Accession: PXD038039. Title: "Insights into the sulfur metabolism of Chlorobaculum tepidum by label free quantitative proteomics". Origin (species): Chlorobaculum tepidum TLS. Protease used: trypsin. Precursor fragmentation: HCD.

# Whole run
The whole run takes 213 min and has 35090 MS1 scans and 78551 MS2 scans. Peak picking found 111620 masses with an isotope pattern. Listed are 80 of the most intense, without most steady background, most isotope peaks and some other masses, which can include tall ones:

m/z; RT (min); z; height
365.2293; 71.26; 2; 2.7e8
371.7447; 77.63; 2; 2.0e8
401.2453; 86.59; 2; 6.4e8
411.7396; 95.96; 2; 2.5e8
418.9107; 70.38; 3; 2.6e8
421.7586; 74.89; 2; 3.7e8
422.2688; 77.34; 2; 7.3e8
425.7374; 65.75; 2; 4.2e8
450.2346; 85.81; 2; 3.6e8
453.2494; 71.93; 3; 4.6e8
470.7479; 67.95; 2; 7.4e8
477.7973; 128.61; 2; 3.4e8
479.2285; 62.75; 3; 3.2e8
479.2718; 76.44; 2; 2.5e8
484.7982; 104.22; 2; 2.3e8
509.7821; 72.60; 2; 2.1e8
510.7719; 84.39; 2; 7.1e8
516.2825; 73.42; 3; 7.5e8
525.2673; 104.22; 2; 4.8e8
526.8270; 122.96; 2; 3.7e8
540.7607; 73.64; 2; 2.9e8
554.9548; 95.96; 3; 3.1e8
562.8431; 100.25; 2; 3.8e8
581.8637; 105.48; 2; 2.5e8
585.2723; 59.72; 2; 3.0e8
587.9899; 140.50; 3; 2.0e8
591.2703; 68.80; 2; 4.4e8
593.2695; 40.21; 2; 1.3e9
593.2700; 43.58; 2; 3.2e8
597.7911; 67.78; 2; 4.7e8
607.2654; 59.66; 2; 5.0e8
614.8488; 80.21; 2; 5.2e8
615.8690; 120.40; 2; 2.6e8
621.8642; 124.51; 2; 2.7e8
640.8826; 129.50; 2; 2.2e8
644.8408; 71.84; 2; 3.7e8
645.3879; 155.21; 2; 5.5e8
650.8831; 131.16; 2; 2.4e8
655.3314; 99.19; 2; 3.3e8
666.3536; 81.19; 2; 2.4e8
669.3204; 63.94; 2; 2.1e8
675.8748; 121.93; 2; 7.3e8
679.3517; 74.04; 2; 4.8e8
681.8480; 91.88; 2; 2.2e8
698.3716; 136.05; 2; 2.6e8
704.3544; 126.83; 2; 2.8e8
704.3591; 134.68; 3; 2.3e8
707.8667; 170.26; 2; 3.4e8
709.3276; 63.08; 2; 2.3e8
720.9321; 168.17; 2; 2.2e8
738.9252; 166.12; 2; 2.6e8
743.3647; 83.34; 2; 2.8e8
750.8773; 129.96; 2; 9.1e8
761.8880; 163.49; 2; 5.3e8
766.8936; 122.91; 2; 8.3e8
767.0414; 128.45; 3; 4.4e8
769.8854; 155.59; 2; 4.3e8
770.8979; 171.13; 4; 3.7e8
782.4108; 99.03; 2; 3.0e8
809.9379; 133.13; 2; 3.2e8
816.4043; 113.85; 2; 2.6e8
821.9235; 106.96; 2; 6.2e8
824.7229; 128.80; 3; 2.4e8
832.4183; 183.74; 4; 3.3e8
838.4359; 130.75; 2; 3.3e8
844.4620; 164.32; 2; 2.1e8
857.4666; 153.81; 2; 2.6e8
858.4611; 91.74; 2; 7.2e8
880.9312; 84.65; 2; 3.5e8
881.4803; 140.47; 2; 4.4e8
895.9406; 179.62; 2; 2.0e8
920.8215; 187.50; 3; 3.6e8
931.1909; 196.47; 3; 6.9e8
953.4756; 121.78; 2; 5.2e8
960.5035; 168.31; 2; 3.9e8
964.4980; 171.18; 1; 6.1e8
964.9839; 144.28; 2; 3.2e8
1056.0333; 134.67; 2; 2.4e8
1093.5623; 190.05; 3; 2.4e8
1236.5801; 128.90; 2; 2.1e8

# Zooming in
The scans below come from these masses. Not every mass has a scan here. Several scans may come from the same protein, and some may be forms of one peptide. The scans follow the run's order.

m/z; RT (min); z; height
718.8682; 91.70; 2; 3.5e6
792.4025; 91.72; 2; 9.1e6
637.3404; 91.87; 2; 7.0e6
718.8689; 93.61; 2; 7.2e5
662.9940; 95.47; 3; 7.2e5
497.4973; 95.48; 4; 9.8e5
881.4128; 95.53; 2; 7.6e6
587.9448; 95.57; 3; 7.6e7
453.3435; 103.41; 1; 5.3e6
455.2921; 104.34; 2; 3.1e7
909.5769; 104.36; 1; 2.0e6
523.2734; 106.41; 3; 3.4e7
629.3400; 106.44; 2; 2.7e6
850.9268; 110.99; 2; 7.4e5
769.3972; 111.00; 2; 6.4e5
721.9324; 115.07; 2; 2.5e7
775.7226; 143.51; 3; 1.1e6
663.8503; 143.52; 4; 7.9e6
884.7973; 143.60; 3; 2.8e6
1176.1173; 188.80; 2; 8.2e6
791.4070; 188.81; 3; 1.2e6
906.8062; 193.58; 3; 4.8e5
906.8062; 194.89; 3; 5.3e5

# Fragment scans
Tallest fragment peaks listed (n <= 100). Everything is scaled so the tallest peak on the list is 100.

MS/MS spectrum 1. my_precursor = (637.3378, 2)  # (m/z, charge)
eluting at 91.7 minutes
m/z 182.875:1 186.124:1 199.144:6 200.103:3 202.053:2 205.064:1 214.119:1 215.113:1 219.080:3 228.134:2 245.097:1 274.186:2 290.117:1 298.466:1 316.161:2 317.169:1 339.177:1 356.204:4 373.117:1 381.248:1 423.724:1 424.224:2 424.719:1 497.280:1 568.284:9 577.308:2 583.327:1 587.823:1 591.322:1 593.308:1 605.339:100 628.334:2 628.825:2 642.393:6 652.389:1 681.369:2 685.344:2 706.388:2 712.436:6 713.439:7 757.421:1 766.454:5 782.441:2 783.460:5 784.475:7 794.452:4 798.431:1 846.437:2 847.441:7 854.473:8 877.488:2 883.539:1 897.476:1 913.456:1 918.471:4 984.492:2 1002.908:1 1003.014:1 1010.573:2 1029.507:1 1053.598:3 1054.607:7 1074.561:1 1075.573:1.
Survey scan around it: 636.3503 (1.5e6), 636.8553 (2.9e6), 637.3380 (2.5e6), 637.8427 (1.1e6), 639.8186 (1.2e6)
ID: AQRPDLIM(ox)TGR
Reliability: 80%
Protein: Glutamine synthetase (glnA, Q8KCK4), if the peptide is right
Assigned peaks:
  200.10 b2
  215.11 y2-NH3
  316.16 y3-NH3
  339.18 b3-NH3
  356.20 b3
  568.28 b5
  593.31 y5
  605.34 precursor-CH4SO++
  628.33 precursor-H2O++
  628.83 precursor-NH3++
  642.39 y6-CH4SO
  681.37 b6
  706.39 y6
  757.42 y7-CH4SO
  766.45 a7
  794.45 b7
  854.47 y8-CH4SO
  877.49 b8-CH4SO
  918.47 y8
  1010.57 y9-CH4SO

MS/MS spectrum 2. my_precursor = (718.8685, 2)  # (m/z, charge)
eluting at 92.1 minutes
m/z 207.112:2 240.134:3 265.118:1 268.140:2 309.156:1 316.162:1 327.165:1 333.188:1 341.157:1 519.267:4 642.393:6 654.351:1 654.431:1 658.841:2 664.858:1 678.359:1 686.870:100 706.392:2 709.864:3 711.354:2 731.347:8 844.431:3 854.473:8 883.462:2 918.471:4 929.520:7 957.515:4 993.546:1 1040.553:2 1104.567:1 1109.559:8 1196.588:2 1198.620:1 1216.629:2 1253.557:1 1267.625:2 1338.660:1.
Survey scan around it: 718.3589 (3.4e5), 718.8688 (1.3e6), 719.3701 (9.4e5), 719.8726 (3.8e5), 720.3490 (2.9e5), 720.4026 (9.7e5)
ID: YAQRPDLIM(ox)TGR
Reliability: 90%
Protein: Glutamine synthetase (glnA, Q8KCK4)
Assigned peaks:
  207.11 a2
  316.16 y3-NH3
  333.19 y3
  519.27 b4
  642.39 y6-CH4SO
  686.87 precursor-CH4SO++
  706.39 y6
  709.86 precursor-H2O++
  731.35 b6
  844.43 b7
  854.47 y8-CH4SO
  918.47 y8
  929.52 a8
  957.52 b8
  1040.55 b9-CH4SO
  1198.62 b11-CH4SO

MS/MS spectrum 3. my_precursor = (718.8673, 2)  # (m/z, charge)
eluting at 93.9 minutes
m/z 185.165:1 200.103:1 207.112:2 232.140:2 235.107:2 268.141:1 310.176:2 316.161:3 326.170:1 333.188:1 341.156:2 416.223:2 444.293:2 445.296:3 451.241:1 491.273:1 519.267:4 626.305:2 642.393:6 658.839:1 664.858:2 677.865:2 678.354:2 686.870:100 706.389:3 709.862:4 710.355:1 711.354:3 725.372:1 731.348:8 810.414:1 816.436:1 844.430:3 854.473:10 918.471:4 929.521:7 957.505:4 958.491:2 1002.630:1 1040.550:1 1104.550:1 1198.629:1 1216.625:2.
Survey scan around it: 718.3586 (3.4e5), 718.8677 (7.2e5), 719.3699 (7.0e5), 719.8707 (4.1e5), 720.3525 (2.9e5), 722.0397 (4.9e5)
Same precursor as scan 2, but 2 min later. Recurring here: that scan's b4, b6, b7, y3, y6 and y8.
ID: YAQRPDLIM(ox)TGR
Reliability: 99%
Protein: Glutamine synthetase (glnA, Q8KCK4)
Assigned peaks:
  207.11 a2
  232.14 y2
  235.11 b2
  316.16 y3-NH3
  326.17 int PDL
  333.19 y3
  416.22 y4-CH4SO
  491.27 a4
  519.27 b4
  642.39 y6-CH4SO
  686.87 precursor-CH4SO++
  706.39 y6
  709.86 precursor-H2O++
  710.36 precursor-NH3++
  731.35 b6
  816.44 a7
  844.43 b7
  854.47 y8-CH4SO
  918.47 y8
  1040.55 b9-CH4SO
  1104.55 b9

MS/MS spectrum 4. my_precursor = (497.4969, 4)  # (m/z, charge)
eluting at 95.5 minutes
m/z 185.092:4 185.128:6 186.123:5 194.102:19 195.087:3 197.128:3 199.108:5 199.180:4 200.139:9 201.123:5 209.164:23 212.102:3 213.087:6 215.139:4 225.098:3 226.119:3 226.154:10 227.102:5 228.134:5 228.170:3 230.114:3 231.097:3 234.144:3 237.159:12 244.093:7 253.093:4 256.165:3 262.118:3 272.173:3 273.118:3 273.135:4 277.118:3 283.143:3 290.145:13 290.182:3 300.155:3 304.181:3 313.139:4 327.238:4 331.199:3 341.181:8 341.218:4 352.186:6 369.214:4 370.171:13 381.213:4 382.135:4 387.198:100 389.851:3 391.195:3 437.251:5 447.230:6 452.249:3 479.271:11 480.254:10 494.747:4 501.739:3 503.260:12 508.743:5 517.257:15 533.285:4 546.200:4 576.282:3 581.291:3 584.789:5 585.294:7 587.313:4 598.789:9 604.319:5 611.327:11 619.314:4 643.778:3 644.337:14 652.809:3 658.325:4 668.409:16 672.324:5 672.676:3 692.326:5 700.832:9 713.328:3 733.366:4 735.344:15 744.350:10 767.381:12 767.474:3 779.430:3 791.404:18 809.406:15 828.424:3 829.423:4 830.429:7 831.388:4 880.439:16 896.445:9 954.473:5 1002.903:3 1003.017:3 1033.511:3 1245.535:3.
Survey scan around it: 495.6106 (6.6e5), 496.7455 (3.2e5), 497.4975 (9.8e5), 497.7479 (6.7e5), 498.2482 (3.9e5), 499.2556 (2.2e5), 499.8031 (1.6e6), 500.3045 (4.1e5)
ID: PKGQQLEDHYFGSIPDR
Reliability: 99%
Protein: Glutamine synthetase (glnA, Q8KCK4)
Assigned peaks:
  185.09 int PD-CO
  186.12 int KG
  194.10 y3++
  201.12 int SI
  213.09 int PD
  225.10 int DH-CO
  226.15 b2
  253.09 int DH
  273.12 y2-NH3
  290.15 y2
  370.17 y3-NH3
  382.14 int EDH
  387.20 y3
  508.74 b9-NH3++
  517.26 b9++
  587.31 y5
  598.79 b10++
  644.34 y6
  672.32 b11++
  692.33 b12-NH3++
  700.83 b12++
  735.34 b13-H2O++
  744.35 b13++
  791.40 y7
  896.45 b8
  954.47 y8
  1033.51 b9

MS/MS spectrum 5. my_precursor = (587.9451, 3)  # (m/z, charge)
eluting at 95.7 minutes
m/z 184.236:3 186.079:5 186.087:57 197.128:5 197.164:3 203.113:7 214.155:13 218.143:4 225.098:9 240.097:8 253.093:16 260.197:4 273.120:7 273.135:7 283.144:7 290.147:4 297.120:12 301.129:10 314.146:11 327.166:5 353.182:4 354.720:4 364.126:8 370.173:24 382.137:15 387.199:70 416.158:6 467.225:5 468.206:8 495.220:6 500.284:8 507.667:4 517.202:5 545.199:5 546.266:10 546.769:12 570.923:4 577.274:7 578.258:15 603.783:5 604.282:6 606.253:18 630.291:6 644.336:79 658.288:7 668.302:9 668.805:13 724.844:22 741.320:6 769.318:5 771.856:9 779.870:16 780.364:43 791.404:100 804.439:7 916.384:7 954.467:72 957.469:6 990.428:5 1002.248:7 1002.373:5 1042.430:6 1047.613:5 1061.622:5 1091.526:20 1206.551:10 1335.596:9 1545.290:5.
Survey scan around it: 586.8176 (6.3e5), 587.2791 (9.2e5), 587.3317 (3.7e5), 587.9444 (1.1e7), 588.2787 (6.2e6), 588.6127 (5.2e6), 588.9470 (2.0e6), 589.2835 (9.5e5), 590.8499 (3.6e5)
Against scan 4, the neutral mass is about 225.15 Da lighter. The peaks in common include scan 4's y2, y3, y6, y7 and y8.
ID: GQQLEDHYFGSIPDR
Reliability: 99%
Protein: Glutamine synthetase (glnA, Q8KCK4)
Assigned peaks:
  186.09 b2
  225.10 int DH-CO
  253.09 int DH
  273.12 y2-NH3
  273.14 int HY-CO
  290.15 y2
  297.12 b3-NH3
  301.13 int HY
  314.15 b3
  364.13 int EDH-H2O
  370.17 y3-NH3
  382.14 int EDH
  387.20 y3
  416.16 int DHY
  495.22 int LEDH
  500.28 y4
  545.20 int EDHY
  546.27 y9++
  546.77 y9++ isotope
  603.78 y10++
  604.28 y10++ isotope
  644.34 y6
  668.30 y11++
  668.81 y11++ isotope
  724.84 y12++
  779.87 y13-H2O++
  780.36 y13-NH3++
  791.40 y7
  954.47 y8
  1091.53 y9
  1206.55 y10
  1335.60 y11

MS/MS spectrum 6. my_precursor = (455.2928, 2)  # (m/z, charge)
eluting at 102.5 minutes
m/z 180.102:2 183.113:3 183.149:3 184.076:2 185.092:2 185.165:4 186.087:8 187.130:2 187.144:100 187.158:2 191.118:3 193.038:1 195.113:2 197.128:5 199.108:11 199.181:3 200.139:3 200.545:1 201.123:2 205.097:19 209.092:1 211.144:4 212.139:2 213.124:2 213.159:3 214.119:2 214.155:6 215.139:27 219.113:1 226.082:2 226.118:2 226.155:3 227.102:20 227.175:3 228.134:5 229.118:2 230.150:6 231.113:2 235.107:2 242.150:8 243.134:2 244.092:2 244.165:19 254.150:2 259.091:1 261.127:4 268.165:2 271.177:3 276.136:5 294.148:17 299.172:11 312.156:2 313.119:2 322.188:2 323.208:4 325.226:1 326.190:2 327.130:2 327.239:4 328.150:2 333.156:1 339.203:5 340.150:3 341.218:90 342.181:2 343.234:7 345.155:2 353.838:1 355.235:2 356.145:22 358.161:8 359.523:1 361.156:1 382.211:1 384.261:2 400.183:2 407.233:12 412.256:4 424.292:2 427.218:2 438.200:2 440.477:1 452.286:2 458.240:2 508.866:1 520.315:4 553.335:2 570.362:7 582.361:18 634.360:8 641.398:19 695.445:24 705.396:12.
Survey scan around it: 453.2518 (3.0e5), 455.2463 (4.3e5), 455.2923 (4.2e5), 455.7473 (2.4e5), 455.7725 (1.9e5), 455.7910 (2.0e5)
ID: TLLGALPPK
Reliability: 95%
Protein: Glutamine synthetase (glnA, Q8KCK4)
Assigned peaks:
  183.15 int LP-CO
  187.14 a2
  195.11 int PP
  197.13 b2-H2O
  199.18 int LL-CO
  211.14 int LP
  215.14 b2
  226.16 y2-H2O
  227.18 int LL
  242.15 int LGA
  244.17 y2
  323.21 y3-H2O
  339.20 int GALP
  341.22 y3
  355.24 int LLGA
  582.36 y6
  695.45 y7
Probable second peptide in the scan: GFANILM(ox)K/2 at m/z 455.25, with b2 205.10, b3 276.14, y2 294.15, y3 407.23, y4 520.32, y5 634.36, y6 705.40

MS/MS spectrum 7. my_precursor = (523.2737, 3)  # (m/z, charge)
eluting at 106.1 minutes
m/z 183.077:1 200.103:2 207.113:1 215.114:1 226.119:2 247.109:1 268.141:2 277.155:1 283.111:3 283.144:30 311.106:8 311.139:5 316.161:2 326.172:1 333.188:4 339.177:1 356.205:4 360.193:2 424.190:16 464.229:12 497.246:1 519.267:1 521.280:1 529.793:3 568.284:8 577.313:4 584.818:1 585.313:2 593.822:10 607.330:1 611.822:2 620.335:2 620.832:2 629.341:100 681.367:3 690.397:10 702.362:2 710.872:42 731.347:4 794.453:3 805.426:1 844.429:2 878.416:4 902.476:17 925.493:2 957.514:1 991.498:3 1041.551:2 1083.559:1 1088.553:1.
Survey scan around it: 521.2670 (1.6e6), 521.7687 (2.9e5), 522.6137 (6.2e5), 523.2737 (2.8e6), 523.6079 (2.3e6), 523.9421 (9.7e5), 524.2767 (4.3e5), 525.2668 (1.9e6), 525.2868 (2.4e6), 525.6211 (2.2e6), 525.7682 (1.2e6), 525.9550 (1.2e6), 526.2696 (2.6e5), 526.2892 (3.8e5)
ID: FYAQRPDLIMTGR
Reliability: 99%
Protein: Glutamine synthetase (glnA, Q8KCK4)
Assigned peaks:
  200.10 int AQ
  215.11 y2-NH3
  283.14 a2
  311.14 b2
  316.16 y3-NH3
  326.17 int PDL
  333.19 y3
  356.21 int AQR
  464.23 y4
  497.25 int QRPD
  519.27 int YAQR
  521.28 y9-NH3++
  529.79 y9++
  577.31 y5
  584.82 y10-H2O++
  585.31 y10-NH3++
  593.82 y10++
  620.34 y11-H2O++
  620.83 y11-NH3++
  629.34 y11++
  690.40 y6
  702.36 y12-NH3++
  710.87 y12++
  805.43 y7
  878.42 b7
  902.48 y8
  991.50 b8
  1041.55 y9-NH3

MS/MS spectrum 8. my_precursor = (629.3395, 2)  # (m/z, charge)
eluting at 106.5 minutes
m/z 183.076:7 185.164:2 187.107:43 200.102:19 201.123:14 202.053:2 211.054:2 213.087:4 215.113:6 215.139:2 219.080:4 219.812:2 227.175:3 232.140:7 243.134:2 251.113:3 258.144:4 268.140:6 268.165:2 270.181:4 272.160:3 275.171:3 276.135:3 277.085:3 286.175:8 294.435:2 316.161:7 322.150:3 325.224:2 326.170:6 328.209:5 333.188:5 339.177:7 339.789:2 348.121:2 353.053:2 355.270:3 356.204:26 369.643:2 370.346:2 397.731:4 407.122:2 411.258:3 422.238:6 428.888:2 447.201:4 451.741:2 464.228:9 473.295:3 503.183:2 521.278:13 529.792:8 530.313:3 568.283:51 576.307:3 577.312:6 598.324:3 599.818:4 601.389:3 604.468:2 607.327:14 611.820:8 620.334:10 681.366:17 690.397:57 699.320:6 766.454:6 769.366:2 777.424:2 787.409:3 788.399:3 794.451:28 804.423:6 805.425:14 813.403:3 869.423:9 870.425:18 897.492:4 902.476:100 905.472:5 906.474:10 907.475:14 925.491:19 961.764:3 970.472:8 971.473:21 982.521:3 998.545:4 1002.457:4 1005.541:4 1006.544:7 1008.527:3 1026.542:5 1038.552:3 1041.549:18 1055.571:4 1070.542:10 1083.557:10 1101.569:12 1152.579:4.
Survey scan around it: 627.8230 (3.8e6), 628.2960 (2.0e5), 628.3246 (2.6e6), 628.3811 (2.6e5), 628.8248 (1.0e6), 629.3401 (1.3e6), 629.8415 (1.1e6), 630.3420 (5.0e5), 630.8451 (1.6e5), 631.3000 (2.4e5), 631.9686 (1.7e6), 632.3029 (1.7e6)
Against scan 7, this peptide measures about 310.13 Da lighter. The two peak together, so the shorter may have broken off the longer in the ion source. Shared peaks include that scan's y3, y4, y5, y6, y7, y8 and y9++. Shifted by that mass: scan 7's b7 to 568.28 (b5 here), b8 to 681.37 (b6 here).
ID: AQRPDLIMTGR
Reliability: 99%
Protein: Glutamine synthetase (glnA, Q8KCK4)
Assigned peaks:
  183.08 b2-NH3
  200.10 b2
  213.09 int PD
  215.11 y2-NH3
  227.18 int LI
  232.14 y2
  276.14 b5-NH3++
  316.16 y3-NH3
  326.17 int PDL
  328.21 a3
  333.19 y3
  339.18 b3-NH3
  356.20 b3
  397.73 b7++
  447.20 y4-NH3
  451.74 y8++
  464.23 y4
  521.28 y9-NH3++
  529.79 y9++
  568.28 b5
  577.31 y5
  620.33 precursor-H2O++
  681.37 b6
  690.40 y6
  766.45 a7
  777.42 b7-NH3
  787.41 y7-H2O
  788.40 y7-NH3
  794.45 b7
  805.43 y7
  897.49 a8
  902.48 y8
  907.48 b8-H2O
  925.49 b8
  998.55 a9
  1008.53 b9-H2O
  1026.54 b9
  1041.55 y9-NH3
  1055.57 a10
  1083.56 b10

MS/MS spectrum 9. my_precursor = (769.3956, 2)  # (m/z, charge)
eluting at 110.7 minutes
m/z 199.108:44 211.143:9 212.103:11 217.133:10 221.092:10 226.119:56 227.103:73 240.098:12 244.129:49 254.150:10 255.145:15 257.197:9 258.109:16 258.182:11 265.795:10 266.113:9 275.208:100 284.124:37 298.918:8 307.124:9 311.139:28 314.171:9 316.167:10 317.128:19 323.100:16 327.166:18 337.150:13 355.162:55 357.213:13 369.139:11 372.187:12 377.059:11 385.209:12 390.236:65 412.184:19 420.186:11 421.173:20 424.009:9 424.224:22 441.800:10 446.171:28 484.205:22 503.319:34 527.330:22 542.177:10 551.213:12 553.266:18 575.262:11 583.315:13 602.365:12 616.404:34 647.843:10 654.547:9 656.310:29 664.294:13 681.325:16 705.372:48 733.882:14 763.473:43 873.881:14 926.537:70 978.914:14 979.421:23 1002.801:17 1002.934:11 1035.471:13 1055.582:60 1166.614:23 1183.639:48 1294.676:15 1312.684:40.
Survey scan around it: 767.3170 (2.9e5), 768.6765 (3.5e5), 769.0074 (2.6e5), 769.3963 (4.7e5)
ID: AGPEQEYFLIDKK
Reliability: 99%
Protein: Glutamine synthetase (glnA, Q8KCK4)
Assigned peaks:
  199.11 int PE-CO
  226.12 b3
  227.10 int PE
  240.10 int EQ-H2O
  244.13 int DK
  257.20 y2-H2O
  258.11 int EQ
  258.18 y2-NH3
  266.11 int GPE-H2O
  275.21 y2
  284.12 int GPE
  311.14 int YF
  327.17 a4
  337.15 b4-H2O
  355.16 b4
  357.21 int IDK
  390.24 y3
  412.18 int GPEQ
  421.17 int QEY
  424.22 int YFL
  484.21 int PEQE
  503.32 y4
  553.27 int EYFL
  583.32 y9-H2O++
  616.40 y5
  647.84 y10-H2O++
  705.37 y11++
  733.88 y12++
  763.47 y6
  926.54 y7
  1035.47 b9
  1055.58 y8
  1166.61 y9-NH3
  1183.64 y9
  1294.68 y10-H2O
  1312.68 y10

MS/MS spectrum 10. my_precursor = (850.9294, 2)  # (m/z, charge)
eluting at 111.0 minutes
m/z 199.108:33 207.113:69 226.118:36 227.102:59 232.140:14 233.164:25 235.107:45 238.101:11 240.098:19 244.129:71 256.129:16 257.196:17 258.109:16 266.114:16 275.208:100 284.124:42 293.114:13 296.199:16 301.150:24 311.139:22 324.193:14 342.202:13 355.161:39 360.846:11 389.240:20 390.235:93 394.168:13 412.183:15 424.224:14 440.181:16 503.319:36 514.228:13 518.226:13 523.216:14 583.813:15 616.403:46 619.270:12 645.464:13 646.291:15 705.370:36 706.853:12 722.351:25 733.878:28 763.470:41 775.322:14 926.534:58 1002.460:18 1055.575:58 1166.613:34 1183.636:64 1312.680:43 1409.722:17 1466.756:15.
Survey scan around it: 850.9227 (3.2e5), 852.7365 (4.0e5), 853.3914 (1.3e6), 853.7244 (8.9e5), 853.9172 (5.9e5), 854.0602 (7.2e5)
Against scan 9, this peptide measures about 163.07 Da heavier. The two peak together, so the shorter may have broken off the longer in the ion source. The peaks in common include scan 9's y5, y6, y7, y8, y9, y10, y11++ and y12++. Moved by the same mass: that scan's b4 to 518.23 (b5 here).
ID: YAGPEQEYFLIDKK
Reliability: 99%
Protein: Glutamine synthetase (glnA, Q8KCK4)
Assigned peaks:
  199.11 int PE-CO
  207.11 a2
  226.12 int AGP
  227.10 int PE
  235.11 b2
  240.10 int EQ-H2O
  244.13 int DK
  257.20 y2-H2O
  258.11 int EQ
  266.11 int GPE-H2O
  275.21 y2
  284.12 int GPE
  293.11 int EY
  311.14 int YF
  342.20 int LID
  355.16 int PEQ
  390.24 y3
  412.18 int GPEQ
  424.22 int YFL
  440.18 int EYF
  503.32 y4
  518.23 b5
  583.81 y9-NH3++
  616.40 y5
  705.37 y11++
  733.88 y12++
  763.47 y6
  775.32 b7
  926.53 y7
  1055.58 y8
  1166.61 y9-NH3
  1183.64 y9
  1312.68 y10
  1409.72 y11
  1466.76 y12

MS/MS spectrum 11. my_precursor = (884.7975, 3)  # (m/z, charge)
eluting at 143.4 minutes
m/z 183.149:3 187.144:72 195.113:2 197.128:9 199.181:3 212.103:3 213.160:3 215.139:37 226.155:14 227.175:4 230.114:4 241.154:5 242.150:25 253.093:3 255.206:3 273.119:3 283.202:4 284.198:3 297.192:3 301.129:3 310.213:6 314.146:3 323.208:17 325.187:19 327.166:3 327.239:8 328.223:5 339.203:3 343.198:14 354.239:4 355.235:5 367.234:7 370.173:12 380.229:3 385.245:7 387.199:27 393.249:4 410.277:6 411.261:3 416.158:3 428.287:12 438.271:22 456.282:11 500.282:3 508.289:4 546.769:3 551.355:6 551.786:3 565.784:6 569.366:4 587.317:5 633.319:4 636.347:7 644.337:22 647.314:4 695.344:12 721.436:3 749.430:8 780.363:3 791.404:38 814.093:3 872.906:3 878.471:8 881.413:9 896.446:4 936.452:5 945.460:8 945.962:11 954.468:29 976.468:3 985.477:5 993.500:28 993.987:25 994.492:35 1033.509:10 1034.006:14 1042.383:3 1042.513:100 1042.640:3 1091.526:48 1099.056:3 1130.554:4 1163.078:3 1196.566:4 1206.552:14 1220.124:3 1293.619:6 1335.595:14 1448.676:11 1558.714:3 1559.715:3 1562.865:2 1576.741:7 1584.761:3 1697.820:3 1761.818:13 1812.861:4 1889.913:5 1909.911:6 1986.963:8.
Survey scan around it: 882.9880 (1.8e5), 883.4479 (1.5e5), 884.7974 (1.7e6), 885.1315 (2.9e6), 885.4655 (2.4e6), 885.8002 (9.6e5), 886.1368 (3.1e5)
Compared with scan 4, the neutral mass is about 665.41 Da heavier. The peaks in common include scan 4's y3, y5, y6, y7 and y8.
ID: TLLGALPPKGQQLEDHYFGSIPDR
Reliability: 99%
Protein: Glutamine synthetase (glnA, Q8KCK4)
Assigned peaks:
  187.14 a2
  195.11 int PP
  197.13 b2-H2O
  199.18 int LL-CO
  215.14 b2
  226.16 int PK
  227.18 int LL
  242.15 int QL
  253.09 int DH
  273.12 y2-NH3
  284.20 int LLG
  301.13 int HY
  310.21 b3-H2O
  314.15 int GQQ
  323.21 int PPK
  328.22 b3
  339.20 int GALP
  355.24 int LLGA
  367.23 b4-H2O
  370.17 y3-NH3
  380.23 int PPKG
  385.25 b4
  387.20 y3
  416.16 int DHY
  428.29 a5
  438.27 b5-H2O
  456.28 b5
  500.28 y4
  508.29 int PPKGQ
  551.36 b6-H2O
  569.37 b6
  587.32 y5
  636.35 int PPKGQQ
  644.34 y6
  780.36 y13-NH3++
  791.40 y7
  872.91 y15-NH3++
  881.41 y15++
  936.45 y8-H2O
  945.46 y16++
  945.96 y16++ isotope
  954.47 y8
  985.48 y17-NH3++
  993.99 y17++
  994.49 y17++ isotope
  1033.51 y18-H2O++
  1034.01 y18-NH3++
  1042.51 y18++
  1091.53 y9
  1099.06 y19++
  1163.08 y21++
  1206.55 y10
  1335.60 y11
  1448.68 y12
  1559.72 y13-NH3
  1576.74 y13
  1761.82 y15
  1889.91 y16
  1986.96 y17

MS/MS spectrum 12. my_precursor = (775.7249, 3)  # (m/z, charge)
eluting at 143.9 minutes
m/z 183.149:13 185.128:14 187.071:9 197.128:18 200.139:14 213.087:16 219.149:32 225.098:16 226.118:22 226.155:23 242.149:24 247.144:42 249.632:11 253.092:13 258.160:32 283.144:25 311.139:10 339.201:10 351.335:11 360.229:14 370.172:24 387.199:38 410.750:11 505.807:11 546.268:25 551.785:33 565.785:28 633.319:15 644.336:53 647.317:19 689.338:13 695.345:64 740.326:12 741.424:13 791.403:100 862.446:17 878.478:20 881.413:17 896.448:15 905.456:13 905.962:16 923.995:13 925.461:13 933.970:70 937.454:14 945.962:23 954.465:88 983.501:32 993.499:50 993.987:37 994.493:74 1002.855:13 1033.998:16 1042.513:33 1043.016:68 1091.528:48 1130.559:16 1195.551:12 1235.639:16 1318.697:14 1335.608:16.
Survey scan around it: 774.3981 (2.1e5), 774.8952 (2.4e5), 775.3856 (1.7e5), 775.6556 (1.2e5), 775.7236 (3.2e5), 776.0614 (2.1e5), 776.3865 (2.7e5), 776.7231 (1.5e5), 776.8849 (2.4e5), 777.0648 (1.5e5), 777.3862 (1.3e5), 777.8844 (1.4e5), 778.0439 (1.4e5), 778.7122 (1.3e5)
Relative to scan 11, this peptide measures about 327.22 Da lighter. Shared peaks include that scan's y3, y6, y7, y8, y9, y15++, y17++ and y18++. Moved by the same mass: scan 11's b6 to 242.15 (b3 here).
ID: GALPPKGQQLEDHYFGSIPDR
Reliability: 90%
Protein: Glutamine synthetase (glnA, Q8KCK4)
Assigned peaks:
  242.15 b3
  339.20 b4
  370.17 y3-NH3
  387.20 y3
  546.27 y9++
  644.34 y6
  695.35 y18+++
  791.40 y7
  881.41 y15++
  954.47 y8
  993.99 y17++
  994.49 y17++ isotope
  1034.00 y18-NH3++
  1042.51 y18++
  1043.02 y18++ isotope
  1091.53 y9

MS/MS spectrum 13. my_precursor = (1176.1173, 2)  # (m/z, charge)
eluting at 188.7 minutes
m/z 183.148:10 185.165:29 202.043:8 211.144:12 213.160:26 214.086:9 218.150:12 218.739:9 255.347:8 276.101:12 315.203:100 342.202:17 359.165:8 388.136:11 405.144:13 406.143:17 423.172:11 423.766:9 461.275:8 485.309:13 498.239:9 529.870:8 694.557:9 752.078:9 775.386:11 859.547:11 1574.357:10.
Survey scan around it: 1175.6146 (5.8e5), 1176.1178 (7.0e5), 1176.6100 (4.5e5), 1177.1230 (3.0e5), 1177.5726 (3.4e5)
ID: VLEFM(ox)QEVEEELFLLGIPAK picked at isotope +1
Reliability: 90%
Protein: Glutamine synthetase (glnA, Q8KCK4)
Assigned peaks:
  183.15 int IP-CO
  185.17 a2
  211.14 int IP
  213.16 b2
  218.15 y2
  276.10 int M(ox)Q
  315.20 y3
  342.20 b3
  388.14 int EEE
  405.14 int M(ox)QE
  423.17 int FM(ox)Q
  485.31 y5

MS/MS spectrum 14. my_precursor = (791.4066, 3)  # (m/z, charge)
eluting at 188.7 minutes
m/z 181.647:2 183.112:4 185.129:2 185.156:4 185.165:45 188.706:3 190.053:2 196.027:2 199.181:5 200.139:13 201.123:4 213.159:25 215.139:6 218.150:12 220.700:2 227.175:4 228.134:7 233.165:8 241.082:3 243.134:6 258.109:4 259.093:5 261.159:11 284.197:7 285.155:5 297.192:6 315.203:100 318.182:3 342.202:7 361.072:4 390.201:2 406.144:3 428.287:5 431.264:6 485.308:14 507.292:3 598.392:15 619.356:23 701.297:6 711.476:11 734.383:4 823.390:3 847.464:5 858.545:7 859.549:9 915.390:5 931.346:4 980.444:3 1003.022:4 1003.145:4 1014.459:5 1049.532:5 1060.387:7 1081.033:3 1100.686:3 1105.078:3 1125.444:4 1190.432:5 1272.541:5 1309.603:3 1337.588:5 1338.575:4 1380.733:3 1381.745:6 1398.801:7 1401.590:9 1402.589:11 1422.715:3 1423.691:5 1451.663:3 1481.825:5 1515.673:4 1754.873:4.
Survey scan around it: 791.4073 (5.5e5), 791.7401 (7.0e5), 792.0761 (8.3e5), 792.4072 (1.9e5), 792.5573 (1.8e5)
ID: VLEFM(ox)QEVEEELFLLGIPAK with a sodium ion in place of a proton (+21.982 Da); the site is not settled
Reliability: 90%
Protein: Glutamine synthetase (glnA, Q8KCK4)
Assigned peaks:
  185.17 a2
  199.18 int LL-CO
  200.14 y2-H2O
  201.12 y2-NH3
  213.16 b2
  215.14 int LE-CO
  218.15 y2
  227.18 int LL
  233.17 int LF-CO
  241.08 int EE-H2O
  243.13 int LE
  259.09 int EE
  261.16 int LF
  284.20 int LLG
  297.19 y3-H2O
  315.20 y3
  342.20 b3
  390.20 int LEF
  428.29 y4
  431.26 int FLLG
  485.31 y5
  598.39 y6
  711.48 y7
  858.55 y8
  915.39 b7
  1014.46 b8
  1272.54 b10
  1337.59 b11-CH4SO
  1401.59 b11
  1402.59 b11 isotope

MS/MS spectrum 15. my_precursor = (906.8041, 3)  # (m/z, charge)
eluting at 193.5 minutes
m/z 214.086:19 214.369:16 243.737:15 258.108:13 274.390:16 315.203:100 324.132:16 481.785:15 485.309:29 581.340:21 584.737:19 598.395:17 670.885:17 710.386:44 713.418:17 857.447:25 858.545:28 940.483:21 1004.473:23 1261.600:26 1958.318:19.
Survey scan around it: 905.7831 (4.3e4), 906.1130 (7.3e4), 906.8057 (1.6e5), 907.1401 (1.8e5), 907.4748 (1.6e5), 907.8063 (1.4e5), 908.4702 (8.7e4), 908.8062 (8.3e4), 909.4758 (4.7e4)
Against scan 14, this peptide measures about 346.19 Da heavier. The peaks in common include scan 14's y3, y5, y6 and y8. Shifted by that mass: that scan's b7 to 1261.60 (b10 here).
ID: PDRVLEFM(ox)QEVEEELFLLGIPAK
Reliability: 90%
Protein: Glutamine synthetase (glnA, Q8KCK4)
Assigned peaks:
  258.11 int QE
  315.20 y3
  485.31 y5
  581.34 b5
  598.40 y6
  670.89 y12-H2O++
  710.39 b6
  857.45 b7
  858.55 y8
  940.48 b8-CH4SO
  1004.47 b8
  1261.60 b10

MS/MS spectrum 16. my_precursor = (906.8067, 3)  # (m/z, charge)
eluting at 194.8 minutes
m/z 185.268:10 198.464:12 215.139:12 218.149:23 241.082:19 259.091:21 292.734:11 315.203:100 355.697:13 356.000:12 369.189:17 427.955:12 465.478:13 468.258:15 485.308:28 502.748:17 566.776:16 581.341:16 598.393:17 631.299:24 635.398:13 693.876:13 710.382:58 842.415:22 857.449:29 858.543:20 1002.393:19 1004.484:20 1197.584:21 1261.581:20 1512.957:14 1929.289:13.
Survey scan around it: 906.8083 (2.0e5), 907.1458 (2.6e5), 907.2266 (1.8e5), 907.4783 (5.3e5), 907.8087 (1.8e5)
The same precursor as scan 15. Shared peaks include that scan's b6, b7, b8, b10, y3, y5, y6 and y8.
ID: PDRVLEFM(ox)QEVEEELFLLGIPAK
Reliability: 99%
Protein: Glutamine synthetase (glnA, Q8KCK4)
Assigned peaks:
  218.15 y2
  241.08 int EE-H2O
  259.09 int EE
  315.20 y3
  355.70 b6++
  369.19 b3
  468.26 b4
  485.31 y5
  502.75 b8++
  566.78 b9++
  581.34 b5
  598.39 y6
  631.30 b10++
  710.38 b6
  857.45 b7
  858.54 y8
  1004.48 b8
  1197.58 b10-CH4SO
  1261.58 b10

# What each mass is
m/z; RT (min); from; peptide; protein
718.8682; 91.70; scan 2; YAQRPDLIM(ox)TGR; glnA
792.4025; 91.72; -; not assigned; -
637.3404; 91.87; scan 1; AQRPDLIM(ox)TGR (uncertain); glnA, if the peptide is right
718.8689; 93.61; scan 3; YAQRPDLIM(ox)TGR; glnA
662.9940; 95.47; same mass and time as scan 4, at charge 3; PKGQQLEDHYFGSIPDR; glnA
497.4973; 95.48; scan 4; PKGQQLEDHYFGSIPDR; glnA
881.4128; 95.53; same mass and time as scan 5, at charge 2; GQQLEDHYFGSIPDR; glnA
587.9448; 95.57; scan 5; GQQLEDHYFGSIPDR; glnA
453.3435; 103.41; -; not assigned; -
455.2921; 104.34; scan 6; TLLGALPPK; glnA
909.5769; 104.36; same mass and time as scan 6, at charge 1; TLLGALPPK; glnA
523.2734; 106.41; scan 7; FYAQRPDLIMTGR; glnA
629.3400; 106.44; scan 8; AQRPDLIMTGR; glnA
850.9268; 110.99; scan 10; YAGPEQEYFLIDKK; glnA
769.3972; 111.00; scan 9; AGPEQEYFLIDKK; glnA
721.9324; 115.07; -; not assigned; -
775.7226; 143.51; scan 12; GALPPKGQQLEDHYFGSIPDR; glnA
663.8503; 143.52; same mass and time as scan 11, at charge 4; TLLGALPPKGQQLEDHYFGSIPDR; glnA
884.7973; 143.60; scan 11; TLLGALPPKGQQLEDHYFGSIPDR; glnA
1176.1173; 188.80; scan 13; VLEFM(ox)QEVEEELFLLGIPAK picked at isotope +1; glnA
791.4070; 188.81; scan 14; VLEFM(ox)QEVEEELFLLGIPAK and a sodium ion in place of a proton (+21.982 Da), position not fixed by the fragments; glnA
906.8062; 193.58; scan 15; PDRVLEFM(ox)QEVEEELFLLGIPAK; glnA
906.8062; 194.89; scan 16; PDRVLEFM(ox)QEVEEELFLLGIPAK; glnA

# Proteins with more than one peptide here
- Scans 2, 3, 4, 5, 6, 7, 8, 9, 10, 11, 12, 13, 14, 15 and 16: 12 peptides of Glutamine synthetase (glnA, Q8KCK4). These scans cover residues 198-268 of its 714 residues. Scan 1 may belong here too.